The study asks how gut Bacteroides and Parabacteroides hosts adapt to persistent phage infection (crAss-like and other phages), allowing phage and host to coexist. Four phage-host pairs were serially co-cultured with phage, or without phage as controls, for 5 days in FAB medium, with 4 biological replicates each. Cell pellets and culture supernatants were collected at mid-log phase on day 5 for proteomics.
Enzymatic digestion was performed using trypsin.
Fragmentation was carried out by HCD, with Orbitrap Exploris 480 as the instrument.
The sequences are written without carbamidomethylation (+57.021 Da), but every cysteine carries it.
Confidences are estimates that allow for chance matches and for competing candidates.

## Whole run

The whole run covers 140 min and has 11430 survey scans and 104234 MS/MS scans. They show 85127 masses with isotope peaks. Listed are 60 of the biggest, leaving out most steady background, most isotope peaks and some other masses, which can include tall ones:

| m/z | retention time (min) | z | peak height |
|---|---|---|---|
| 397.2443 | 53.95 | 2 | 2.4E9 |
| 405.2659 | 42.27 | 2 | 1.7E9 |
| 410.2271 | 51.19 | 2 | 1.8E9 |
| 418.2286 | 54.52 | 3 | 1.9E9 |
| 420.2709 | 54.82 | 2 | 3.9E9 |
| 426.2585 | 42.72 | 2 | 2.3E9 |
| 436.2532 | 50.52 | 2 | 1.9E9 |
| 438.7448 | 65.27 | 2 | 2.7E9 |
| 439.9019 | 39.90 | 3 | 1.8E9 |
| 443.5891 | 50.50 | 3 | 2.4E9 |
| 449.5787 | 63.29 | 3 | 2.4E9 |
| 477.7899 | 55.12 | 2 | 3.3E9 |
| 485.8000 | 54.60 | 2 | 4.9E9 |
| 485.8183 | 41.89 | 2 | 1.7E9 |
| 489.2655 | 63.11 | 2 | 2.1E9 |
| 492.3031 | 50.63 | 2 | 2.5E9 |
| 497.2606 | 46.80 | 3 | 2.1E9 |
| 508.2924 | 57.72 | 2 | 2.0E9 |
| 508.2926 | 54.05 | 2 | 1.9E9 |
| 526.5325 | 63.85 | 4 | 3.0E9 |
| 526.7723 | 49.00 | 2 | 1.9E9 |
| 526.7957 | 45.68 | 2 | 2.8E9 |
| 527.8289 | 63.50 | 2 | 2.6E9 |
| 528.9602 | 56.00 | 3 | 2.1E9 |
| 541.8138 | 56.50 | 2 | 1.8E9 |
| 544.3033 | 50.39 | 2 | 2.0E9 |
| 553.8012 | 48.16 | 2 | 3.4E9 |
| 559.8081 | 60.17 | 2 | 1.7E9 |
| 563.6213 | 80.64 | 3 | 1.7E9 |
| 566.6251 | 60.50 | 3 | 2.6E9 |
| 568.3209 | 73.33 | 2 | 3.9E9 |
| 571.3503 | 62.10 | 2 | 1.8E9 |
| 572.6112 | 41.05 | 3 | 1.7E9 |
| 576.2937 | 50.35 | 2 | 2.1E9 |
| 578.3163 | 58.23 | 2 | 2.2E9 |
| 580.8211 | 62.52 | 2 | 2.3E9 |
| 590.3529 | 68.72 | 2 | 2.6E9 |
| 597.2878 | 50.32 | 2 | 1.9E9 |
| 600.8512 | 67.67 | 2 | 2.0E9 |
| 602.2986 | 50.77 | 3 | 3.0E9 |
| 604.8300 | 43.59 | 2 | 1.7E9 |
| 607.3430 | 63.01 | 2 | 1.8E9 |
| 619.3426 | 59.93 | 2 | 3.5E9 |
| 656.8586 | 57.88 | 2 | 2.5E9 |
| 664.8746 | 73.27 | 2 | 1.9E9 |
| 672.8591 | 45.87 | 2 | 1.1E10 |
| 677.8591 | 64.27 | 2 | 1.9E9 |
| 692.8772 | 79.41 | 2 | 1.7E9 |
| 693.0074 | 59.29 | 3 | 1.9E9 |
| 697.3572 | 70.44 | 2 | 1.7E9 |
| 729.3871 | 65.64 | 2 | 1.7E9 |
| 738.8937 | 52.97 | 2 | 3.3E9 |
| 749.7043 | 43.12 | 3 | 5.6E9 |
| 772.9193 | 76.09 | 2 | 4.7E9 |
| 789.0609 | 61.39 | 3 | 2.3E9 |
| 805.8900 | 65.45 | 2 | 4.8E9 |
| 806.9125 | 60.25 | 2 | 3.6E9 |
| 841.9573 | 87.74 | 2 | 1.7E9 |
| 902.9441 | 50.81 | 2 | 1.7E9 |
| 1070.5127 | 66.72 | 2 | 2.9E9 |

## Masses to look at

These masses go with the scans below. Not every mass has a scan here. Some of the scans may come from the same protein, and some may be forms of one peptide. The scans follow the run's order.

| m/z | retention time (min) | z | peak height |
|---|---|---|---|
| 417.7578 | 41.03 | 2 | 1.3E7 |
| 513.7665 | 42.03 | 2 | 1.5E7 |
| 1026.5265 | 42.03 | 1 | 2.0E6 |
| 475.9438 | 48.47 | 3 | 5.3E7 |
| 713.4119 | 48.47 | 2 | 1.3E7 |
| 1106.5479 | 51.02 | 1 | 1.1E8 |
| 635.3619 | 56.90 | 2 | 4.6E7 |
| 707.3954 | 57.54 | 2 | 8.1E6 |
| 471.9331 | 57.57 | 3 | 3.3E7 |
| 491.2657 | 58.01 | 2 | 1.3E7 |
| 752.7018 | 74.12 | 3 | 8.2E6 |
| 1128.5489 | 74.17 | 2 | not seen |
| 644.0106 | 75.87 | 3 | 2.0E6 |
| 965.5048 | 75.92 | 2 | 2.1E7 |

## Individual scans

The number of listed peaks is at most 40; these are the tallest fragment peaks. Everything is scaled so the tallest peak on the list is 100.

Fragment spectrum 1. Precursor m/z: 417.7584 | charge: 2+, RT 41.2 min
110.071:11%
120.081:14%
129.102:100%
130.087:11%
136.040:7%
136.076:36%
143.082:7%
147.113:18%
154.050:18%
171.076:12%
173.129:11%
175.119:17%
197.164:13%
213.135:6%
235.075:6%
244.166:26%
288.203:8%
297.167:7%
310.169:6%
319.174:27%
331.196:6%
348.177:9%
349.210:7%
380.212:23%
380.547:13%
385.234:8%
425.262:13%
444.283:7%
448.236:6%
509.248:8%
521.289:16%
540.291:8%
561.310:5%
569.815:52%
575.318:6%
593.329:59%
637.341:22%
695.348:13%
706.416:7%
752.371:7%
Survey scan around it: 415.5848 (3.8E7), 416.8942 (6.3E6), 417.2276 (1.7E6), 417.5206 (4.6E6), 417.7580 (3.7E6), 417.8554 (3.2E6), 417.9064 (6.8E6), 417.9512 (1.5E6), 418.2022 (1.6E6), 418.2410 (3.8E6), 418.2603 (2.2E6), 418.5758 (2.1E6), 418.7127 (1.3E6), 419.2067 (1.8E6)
Marked peaks:
147.113  y1 +K
349.210  y3 +TT
593.329  y5 +PF
297.167  y5^2
706.416  y6 +I
129.102  y1-H2O
130.087  y1-NH3
331.196  y3-H2O
575.318  y5-H2O
120.081  immonium F
Candidate peptides:
  KIPFTTK (confidence 0.55)
  KLPFTTK (confidence 0.20)
From: Phenylacetate-coenzyme A ligase (DWX27_06600, A0AAQ0RTL8, Bacteroides intestinalis), if the peptide is right
Apparently also in the isolation window: SM(ox)YTDPDHLR [z=3] - y1 175.119, b2 235.075, y2 288.203, y3 425.262, y4 540.291, y5 637.341, y6 752.371

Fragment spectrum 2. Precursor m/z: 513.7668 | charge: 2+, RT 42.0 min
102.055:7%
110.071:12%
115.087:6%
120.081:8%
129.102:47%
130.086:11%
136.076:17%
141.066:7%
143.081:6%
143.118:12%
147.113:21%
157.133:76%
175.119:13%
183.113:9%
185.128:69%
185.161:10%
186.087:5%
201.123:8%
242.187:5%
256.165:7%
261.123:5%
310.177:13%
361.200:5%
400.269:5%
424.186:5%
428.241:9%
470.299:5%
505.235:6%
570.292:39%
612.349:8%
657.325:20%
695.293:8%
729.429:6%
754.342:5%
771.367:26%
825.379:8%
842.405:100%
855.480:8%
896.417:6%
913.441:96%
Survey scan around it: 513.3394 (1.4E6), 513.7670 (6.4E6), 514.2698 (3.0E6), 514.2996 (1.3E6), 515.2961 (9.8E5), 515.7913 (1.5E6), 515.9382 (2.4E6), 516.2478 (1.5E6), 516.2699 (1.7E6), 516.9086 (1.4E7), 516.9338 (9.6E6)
Marked peaks:
147.113  y1 +K
310.177  y2 +Y
570.292  y4 +PY
657.325  y5 +S
771.367  y6 +N
842.405  y7 +A
913.441  y8 +A
185.128  b2 +IA
256.165  b3 +A
129.102  y1-H2O
130.086  y1-NH3
754.342  y6-NH3
825.379  y7-NH3
896.417  y8-NH3
157.133  a2
115.087  internal-AA-CO
143.081  internal-AA
186.087  internal-AN
261.123  internal-PY
424.186  internal-PYY
136.076  immonium Y
Candidate peptides:
  IAANSPYYK (confidence 0.99)
From: Phenylacetate-coenzyme A ligase (DWX27_06600, A0AAQ0RTL8, Bacteroides intestinalis)

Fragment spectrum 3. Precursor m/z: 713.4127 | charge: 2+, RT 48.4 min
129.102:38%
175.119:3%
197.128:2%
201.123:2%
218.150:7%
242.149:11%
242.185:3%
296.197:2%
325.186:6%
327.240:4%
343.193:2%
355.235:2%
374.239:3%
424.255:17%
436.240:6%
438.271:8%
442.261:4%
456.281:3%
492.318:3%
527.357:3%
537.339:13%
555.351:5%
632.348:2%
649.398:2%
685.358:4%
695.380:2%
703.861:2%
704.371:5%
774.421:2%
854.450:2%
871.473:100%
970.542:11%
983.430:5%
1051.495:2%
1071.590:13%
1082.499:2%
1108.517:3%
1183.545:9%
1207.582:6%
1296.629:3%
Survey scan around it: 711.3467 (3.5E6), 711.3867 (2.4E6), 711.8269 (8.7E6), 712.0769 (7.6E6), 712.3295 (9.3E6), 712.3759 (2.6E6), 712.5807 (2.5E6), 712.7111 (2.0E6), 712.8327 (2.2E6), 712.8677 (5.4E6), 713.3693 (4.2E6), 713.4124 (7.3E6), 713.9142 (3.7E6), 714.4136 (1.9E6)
Marked peaks:
175.119  y1 +R
632.348  y6
774.421  y8 +AA
871.473  y9 +P
436.240  y9^2
970.542  y10 +V
1071.590  y11 +T
242.149  b3 +LGA
355.235  b4 +L
456.281  b5 +T
555.351  b6 +V
343.193  y7-H2O^2
854.450  y9-NH3
438.271  b5-H2O
537.339  b6-H2O
327.240  a4
527.357  a6
197.128  internal-VP
201.123  internal-TV
Candidate peptides:
  LGALTVPAAAGNSKR (confidence 0.99)
From: Phenylacetate-coenzyme A ligase (DWX27_06600, A0AAQ0RTL8, Bacteroides intestinalis)

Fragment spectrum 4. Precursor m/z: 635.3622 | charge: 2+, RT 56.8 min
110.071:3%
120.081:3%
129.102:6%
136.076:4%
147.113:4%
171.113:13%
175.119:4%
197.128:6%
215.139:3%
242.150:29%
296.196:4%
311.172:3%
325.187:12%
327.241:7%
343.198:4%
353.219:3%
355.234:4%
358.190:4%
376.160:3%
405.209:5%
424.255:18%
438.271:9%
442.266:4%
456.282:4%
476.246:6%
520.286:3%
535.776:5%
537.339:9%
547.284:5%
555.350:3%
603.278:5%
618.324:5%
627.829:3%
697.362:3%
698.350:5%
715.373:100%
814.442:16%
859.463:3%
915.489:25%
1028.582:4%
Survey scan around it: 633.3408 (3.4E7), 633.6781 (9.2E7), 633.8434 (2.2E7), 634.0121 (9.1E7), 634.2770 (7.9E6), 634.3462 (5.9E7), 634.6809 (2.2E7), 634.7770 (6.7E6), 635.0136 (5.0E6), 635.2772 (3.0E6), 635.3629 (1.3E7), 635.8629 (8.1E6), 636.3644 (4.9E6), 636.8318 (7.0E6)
Relative to scan 3, the neutral mass is about 156.10 Da lighter. Recurring here: scan 3's b3, b4, b5 and b6. Moved by the same mass, divided by the ion's charge: scan 3's y6 to 476.246 (y5 here), y8 to 618.324 (y7 here), y9 to 715.373 (y8 here), y9^2 to 358.190 (y8^2 here), y10 to 814.442 (y9 here).
Marked peaks:
147.113  y1 +K
405.209  y4 +GNS
476.246  y5 +A
547.284  y6 +A
618.324  y7 +A
715.373  y8 +P
358.190  y8^2
814.442  y9 +V
915.489  y10 +T
1028.582  y11 +L
171.113  b2 +LG
242.150  b3 +A
355.234  b4 +L
456.282  b5 +T
555.350  b6 +V
129.102  y1-H2O
697.362  y8-H2O
698.350  y8-NH3
438.271  b5-H2O
537.339  b6-H2O
327.241  a4
197.128  internal-VP
215.139  internal-LT
311.172  internal-PAAA
343.198  internal-GALT
Candidate peptides:
  LGALTVPAAAGNSK (confidence 0.99)
From: Phenylacetate-coenzyme A ligase (DWX27_06600, A0AAQ0RTL8, Bacteroides intestinalis)

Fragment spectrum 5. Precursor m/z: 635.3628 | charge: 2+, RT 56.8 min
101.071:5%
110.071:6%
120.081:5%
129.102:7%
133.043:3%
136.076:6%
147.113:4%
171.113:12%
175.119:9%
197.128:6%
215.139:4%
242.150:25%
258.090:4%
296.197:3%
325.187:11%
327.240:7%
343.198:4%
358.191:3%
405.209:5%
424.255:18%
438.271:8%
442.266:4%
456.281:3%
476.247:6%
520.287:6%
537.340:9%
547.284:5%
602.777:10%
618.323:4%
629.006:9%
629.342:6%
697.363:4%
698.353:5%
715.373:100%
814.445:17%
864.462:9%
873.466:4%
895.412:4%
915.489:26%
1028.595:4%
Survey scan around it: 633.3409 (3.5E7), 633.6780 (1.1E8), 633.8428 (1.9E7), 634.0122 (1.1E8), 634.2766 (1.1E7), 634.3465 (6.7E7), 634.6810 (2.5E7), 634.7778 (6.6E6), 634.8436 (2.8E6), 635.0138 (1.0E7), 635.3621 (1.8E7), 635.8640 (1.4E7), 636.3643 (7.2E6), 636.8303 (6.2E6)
Same precursor as scan 4 and at about the same time. Shared peaks include that scan's y4, y5, y6, y7, y8, y8^2, y9 and y10.
Marked peaks:
147.113  y1 +K
405.209  y4 +GNS
476.247  y5 +A
547.284  y6 +A
618.323  y7 +A
715.373  y8 +P
358.191  y8^2
814.445  y9 +V
915.489  y10 +T
171.113  b2 +LG
242.150  b3 +A
456.281  b5 +LT
129.102  y1-H2O
697.363  y8-H2O
698.353  y8-NH3
438.271  b5-H2O
537.340  b6-H2O
197.128  internal-VP
215.139  internal-LT
343.198  internal-GALT
Candidate peptides:
  LGALTVPAAAGNSK (confidence 0.99)
From: Phenylacetate-coenzyme A ligase (DWX27_06600, A0AAQ0RTL8, Bacteroides intestinalis)

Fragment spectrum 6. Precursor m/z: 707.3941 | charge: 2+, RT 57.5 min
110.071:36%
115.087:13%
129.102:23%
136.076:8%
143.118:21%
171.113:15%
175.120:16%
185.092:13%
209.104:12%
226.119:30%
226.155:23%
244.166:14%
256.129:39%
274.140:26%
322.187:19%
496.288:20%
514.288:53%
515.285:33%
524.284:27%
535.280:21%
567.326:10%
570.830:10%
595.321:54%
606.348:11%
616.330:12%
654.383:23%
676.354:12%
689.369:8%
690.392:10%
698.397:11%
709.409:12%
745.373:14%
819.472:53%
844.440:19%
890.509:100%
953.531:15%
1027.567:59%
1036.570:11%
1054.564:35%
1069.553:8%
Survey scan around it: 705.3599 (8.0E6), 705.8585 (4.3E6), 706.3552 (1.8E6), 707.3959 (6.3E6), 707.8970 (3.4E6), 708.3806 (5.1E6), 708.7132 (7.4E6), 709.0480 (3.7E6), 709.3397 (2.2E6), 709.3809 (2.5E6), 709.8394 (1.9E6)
Marked peaks:
175.120  y1 +R
819.472  y7
890.509  y8 +A
1027.567  y9 +H
514.288  y9^2
570.830  y10^2 +L
606.348  y11^2 +A
274.140  b3 +TTA
524.284  b5 +LH
595.321  b6 +A
689.369  y6-NH3
185.092  b2-H2O
256.129  b3-H2O
690.392  b7-H2O
496.288  a5
567.326  a6
698.397  precursor-H2O^2
209.104  internal-HA
322.187  internal-ALH
110.071  immonium H
136.076  immonium Y
Candidate peptides:
  TTALHAIPSYAIR (confidence 0.99)
From: Phenylacetate-coenzyme A ligase (DWX27_06600, A0AAQ0RTL8, Bacteroides intestinalis)
Apparently also in the isolation window: AVETPKVVETPQVETPKAEA [z=3] - b2 171.113, y5 515.285, y6 616.330, y7 745.373, y8 844.440, b9 953.531, y10 1069.553

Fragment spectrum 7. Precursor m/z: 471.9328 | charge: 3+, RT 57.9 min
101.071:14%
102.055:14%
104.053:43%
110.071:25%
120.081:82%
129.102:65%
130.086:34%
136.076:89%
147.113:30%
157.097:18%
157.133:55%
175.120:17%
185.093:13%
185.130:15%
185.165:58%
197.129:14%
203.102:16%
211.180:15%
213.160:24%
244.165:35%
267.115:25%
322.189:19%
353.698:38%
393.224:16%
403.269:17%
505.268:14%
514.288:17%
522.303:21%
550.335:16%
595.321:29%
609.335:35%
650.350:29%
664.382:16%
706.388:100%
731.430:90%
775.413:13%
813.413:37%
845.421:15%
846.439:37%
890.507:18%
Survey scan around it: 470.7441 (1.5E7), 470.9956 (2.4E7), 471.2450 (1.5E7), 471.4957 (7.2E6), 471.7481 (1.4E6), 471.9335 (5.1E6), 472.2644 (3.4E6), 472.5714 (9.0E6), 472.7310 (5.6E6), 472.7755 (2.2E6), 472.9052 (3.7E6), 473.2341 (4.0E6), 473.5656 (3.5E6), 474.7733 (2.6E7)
The same neutral mass as scan 6, at another charge and at about the same time. Shared peaks include that scan's b6, y1, y8 and y9^2.
Marked peaks:
175.120  y1 +R
522.303  y4 +YAI
609.335  y5 +S
706.388  y6 +P
353.698  y6^2
890.507  y8 +AI
514.288  y9^2 +H
203.102  b2 +TT
595.321  b6
185.093  b2-H2O
322.189  internal-ALH
393.224  internal-ALHA
110.071  immonium H
136.076  immonium Y
Candidate peptides:
  TTALHAIPSYAIR (confidence 0.99)
From: Phenylacetate-coenzyme A ligase (DWX27_06600, A0AAQ0RTL8, Bacteroides intestinalis)

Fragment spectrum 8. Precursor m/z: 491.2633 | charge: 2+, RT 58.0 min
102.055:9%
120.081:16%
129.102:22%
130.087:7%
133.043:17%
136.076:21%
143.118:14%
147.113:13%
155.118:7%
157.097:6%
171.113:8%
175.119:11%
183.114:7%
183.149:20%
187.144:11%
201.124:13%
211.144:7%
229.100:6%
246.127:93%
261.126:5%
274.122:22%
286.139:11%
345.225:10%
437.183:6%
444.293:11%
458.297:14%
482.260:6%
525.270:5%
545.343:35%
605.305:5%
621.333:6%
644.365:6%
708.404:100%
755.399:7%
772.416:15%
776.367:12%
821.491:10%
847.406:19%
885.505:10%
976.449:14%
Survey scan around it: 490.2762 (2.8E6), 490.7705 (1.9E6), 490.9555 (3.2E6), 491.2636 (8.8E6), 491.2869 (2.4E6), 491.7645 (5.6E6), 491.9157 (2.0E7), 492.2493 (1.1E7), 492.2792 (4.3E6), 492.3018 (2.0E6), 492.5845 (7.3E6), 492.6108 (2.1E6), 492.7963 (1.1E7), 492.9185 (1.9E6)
Marked peaks:
175.119  y1 +R
345.225  y3 +GI
444.293  y4 +V
545.343  y5 +T
708.404  y6 +Y
821.491  y7 +L
274.122  b2 +CL
437.183  b3 +Y
133.043  a1
246.127  a2
482.260  precursor-H2O^2
143.118  internal-GI-CO
171.113  internal-GI
183.114  internal-TV-H2O
201.124  internal-TV
136.076  immonium Y
Candidate peptides:
  CLYTVGIR (confidence 0.99)
From: Phenylacetate-coenzyme A ligase (DWX27_06600, A0AAQ0RTL8, Bacteroides intestinalis)
Apparently also in the isolation window: VGLDIEAGNFSHSK [z=3] - y1 147.113, b2 157.097, y5 605.305, b8 755.399, y7 776.367, y8 847.406, y9 976.449

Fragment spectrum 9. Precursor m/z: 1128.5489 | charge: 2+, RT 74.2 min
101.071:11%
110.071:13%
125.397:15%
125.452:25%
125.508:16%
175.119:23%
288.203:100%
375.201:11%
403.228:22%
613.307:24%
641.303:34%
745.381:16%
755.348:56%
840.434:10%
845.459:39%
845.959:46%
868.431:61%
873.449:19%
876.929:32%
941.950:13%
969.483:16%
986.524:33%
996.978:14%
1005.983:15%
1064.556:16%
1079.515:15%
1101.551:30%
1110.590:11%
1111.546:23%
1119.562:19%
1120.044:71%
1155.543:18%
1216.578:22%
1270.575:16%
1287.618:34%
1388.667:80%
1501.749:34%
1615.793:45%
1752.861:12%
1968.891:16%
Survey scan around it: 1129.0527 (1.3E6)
Marked peaks:
175.119  y1 +R
288.203  y2 +I
403.228  y3 +D
745.381  y6 +NLD
873.449  y7 +Q
986.524  y8 +I
1101.551  y9 +D
1216.578  y10 +D
1287.618  y11 +A
1388.667  y12 +T
1501.749  y13 +I
1615.793  y14 +N
1752.861  y15 +H
876.929  y15^2
375.201  b3 +VFQ
641.303  b5 +EH
755.348  b6 +N
868.431  b7 +I
969.483  b8 +T
1155.543  b10 +AD
1270.575  b11 +D
1968.891  b17
613.307  a5
840.434  a7
1120.044  precursor-NH3^2
101.071  immonium Q
110.071  immonium H
Candidate peptides:
  VFQEHNITADDIQNLDDIR (confidence 0.99)
From: Phenylacetate-coenzyme A ligase (DWX27_06600, A0AAQ0RTL8, Bacteroides intestinalis)

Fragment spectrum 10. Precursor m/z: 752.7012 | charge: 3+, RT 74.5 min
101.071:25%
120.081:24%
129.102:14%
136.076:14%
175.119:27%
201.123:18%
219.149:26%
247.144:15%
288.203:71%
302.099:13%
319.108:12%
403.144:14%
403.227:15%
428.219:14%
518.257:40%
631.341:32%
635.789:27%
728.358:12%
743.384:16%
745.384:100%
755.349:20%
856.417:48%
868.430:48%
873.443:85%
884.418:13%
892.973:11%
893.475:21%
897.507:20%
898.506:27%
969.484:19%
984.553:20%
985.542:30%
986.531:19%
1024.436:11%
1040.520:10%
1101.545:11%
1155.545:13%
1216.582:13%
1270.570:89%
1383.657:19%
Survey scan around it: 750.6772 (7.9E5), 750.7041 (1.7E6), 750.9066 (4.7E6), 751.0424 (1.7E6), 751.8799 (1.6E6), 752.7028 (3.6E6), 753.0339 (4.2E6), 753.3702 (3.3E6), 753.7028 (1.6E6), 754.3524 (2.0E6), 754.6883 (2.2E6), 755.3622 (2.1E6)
The same neutral mass as scan 9, in a different charge state and at about the same time. The peaks in common include scan 9's y1, y2, y3, y6, y7, y8, y9 and y10.
Marked peaks:
175.119  y1 +R
288.203  y2 +I
403.227  y3 +D
518.257  y4 +D
631.341  y5 +L
745.384  y6 +N
873.443  y7 +Q
986.531  y8 +I
1101.545  y9 +D
1216.582  y10 +D
247.144  b2 +VF
755.349  b6
868.430  b7 +I
969.484  b8 +T
1040.520  b9 +A
1155.545  b10 +D
1270.570  b11 +D
635.789  b11^2
1383.657  b12 +I
728.358  y6-NH3
856.417  y7-NH3
428.219  y7-H2O^2
219.149  a2
302.099  internal-ADD
403.144  internal-TADD
101.071  immonium Q
120.081  immonium F
Candidate peptides:
  VFQEHNITADDIQNLDDIR (confidence 0.99)
From: Phenylacetate-coenzyme A ligase (DWX27_06600, A0AAQ0RTL8, Bacteroides intestinalis)

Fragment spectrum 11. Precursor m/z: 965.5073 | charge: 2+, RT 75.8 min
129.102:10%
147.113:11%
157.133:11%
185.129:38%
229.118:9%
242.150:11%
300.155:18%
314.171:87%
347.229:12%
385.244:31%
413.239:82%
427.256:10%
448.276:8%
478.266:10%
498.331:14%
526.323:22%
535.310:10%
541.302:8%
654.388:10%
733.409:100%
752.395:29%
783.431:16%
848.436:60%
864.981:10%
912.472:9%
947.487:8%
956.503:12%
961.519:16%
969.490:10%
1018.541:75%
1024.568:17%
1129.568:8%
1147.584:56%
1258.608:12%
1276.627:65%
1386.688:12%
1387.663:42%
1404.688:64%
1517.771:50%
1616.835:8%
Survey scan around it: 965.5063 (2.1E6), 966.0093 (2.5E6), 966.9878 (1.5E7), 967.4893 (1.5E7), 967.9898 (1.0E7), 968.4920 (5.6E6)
Marked peaks:
147.113  y1 +K
347.229  y3 +SL
448.276  y4 +T
535.310  y5 +S
733.409  y7 +PT
848.436  y8 +D
961.519  y9 +I
1018.541  y10 +G
1147.584  y11 +E
1276.627  y12 +E
1404.688  y13 +Q
1517.771  y14 +I
1616.835  y15 +V
185.129  b2 +LA
314.171  b3 +E
413.239  b4 +V
526.323  b5 +I
654.388  b6 +Q
783.431  b7 +E
912.472  b8 +E
969.490  b9 +G
129.102  y1-H2O
1129.568  y11-H2O
1258.608  y12-H2O
1387.663  y13-NH3
157.133  a2
385.244  a4
498.331  a5
956.503  precursor-H2O^2
229.118  internal-EV
242.150  internal-IQ
300.155  internal-AEV
Candidate peptides:
  LAEVIQEEGIDPTSTSLK (confidence 0.99)
From: Phenylacetate-coenzyme A ligase (DWX27_06600, A0AAQ0RTL8, Bacteroides intestinalis)

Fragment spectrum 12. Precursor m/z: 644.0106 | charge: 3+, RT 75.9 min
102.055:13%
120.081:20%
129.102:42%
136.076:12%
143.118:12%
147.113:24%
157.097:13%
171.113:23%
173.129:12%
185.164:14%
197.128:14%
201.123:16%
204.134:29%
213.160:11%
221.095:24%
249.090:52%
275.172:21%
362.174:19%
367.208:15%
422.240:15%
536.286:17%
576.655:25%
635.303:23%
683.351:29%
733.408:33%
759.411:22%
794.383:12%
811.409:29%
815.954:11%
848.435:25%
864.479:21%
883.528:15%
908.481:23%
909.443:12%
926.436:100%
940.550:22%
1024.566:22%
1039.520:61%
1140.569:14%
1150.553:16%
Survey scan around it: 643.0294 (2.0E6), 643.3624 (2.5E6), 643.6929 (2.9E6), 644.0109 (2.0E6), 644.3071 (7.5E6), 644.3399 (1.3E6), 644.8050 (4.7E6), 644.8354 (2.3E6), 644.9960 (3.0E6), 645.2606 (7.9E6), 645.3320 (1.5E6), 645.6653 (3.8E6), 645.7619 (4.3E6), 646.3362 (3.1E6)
The same neutral mass as scan 11, at another charge and at about the same time. Shared peaks include that scan's y1, y7 and y8.
Marked peaks:
147.113  y1 +K
733.408  y7
367.208  y7^2
848.435  y8 +D
129.102  y1-H2O
102.055  immonium E
Candidate peptides:
  LAEVIQEEGIDPTSTSLK (confidence 0.60)
From: Phenylacetate-coenzyme A ligase (DWX27_06600, A0AAQ0RTL8, Bacteroides intestinalis), if the peptide is right
Apparently also in the isolation window: M(ox)TIDQFNFAGK [z=2] - y2 204.134, b2 249.090, y3 275.172, b3 362.174, y4 422.240, y5 536.286, y6 683.351, y7 811.409, y8 926.436, y9 1039.520, y10 1140.569

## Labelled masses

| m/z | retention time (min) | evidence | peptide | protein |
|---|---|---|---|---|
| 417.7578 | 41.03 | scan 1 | KIPFTTK (uncertain) | Phenylacetate-coenzyme A ligase (A0AAQ0RTL8), if the peptide is right |
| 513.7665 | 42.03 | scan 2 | IAANSPYYK | Phenylacetate-coenzyme A ligase (A0AAQ0RTL8) |
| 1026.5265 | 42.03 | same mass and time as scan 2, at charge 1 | IAANSPYYK | Phenylacetate-coenzyme A ligase (A0AAQ0RTL8) |
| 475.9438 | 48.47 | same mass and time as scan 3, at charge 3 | LGALTVPAAAGNSKR | Phenylacetate-coenzyme A ligase (A0AAQ0RTL8) |
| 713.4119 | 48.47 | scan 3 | LGALTVPAAAGNSKR | Phenylacetate-coenzyme A ligase (A0AAQ0RTL8) |
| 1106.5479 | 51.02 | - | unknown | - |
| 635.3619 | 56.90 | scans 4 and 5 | LGALTVPAAAGNSK | Phenylacetate-coenzyme A ligase (A0AAQ0RTL8) |
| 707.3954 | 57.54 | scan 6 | TTALHAIPSYAIR | Phenylacetate-coenzyme A ligase (A0AAQ0RTL8) |
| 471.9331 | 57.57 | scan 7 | TTALHAIPSYAIR | Phenylacetate-coenzyme A ligase (A0AAQ0RTL8) |
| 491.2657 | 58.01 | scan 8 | CLYTVGIR | Phenylacetate-coenzyme A ligase (A0AAQ0RTL8) |
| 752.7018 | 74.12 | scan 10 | VFQEHNITADDIQNLDDIR | Phenylacetate-coenzyme A ligase (A0AAQ0RTL8) |
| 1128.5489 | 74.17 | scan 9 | VFQEHNITADDIQNLDDIR | Phenylacetate-coenzyme A ligase (A0AAQ0RTL8) |
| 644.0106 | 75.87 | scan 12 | LAEVIQEEGIDPTSTSLK (uncertain) | Phenylacetate-coenzyme A ligase (A0AAQ0RTL8), if the peptide is right |
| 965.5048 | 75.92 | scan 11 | LAEVIQEEGIDPTSTSLK | Phenylacetate-coenzyme A ligase (A0AAQ0RTL8) |

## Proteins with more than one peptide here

- Scans 2, 3, 4, 5, 6, 7, 8, 9, 10 and 11: 7 peptides of Phenylacetate-coenzyme A ligase (DWX27_06600, A0AAQ0RTL8, Bacteroides intestinalis). These scans cover residues 32-40, 42-60, 120-127, 154-168 and 178-208 of its 435 residues. Scans 1 and 12 may belong here too.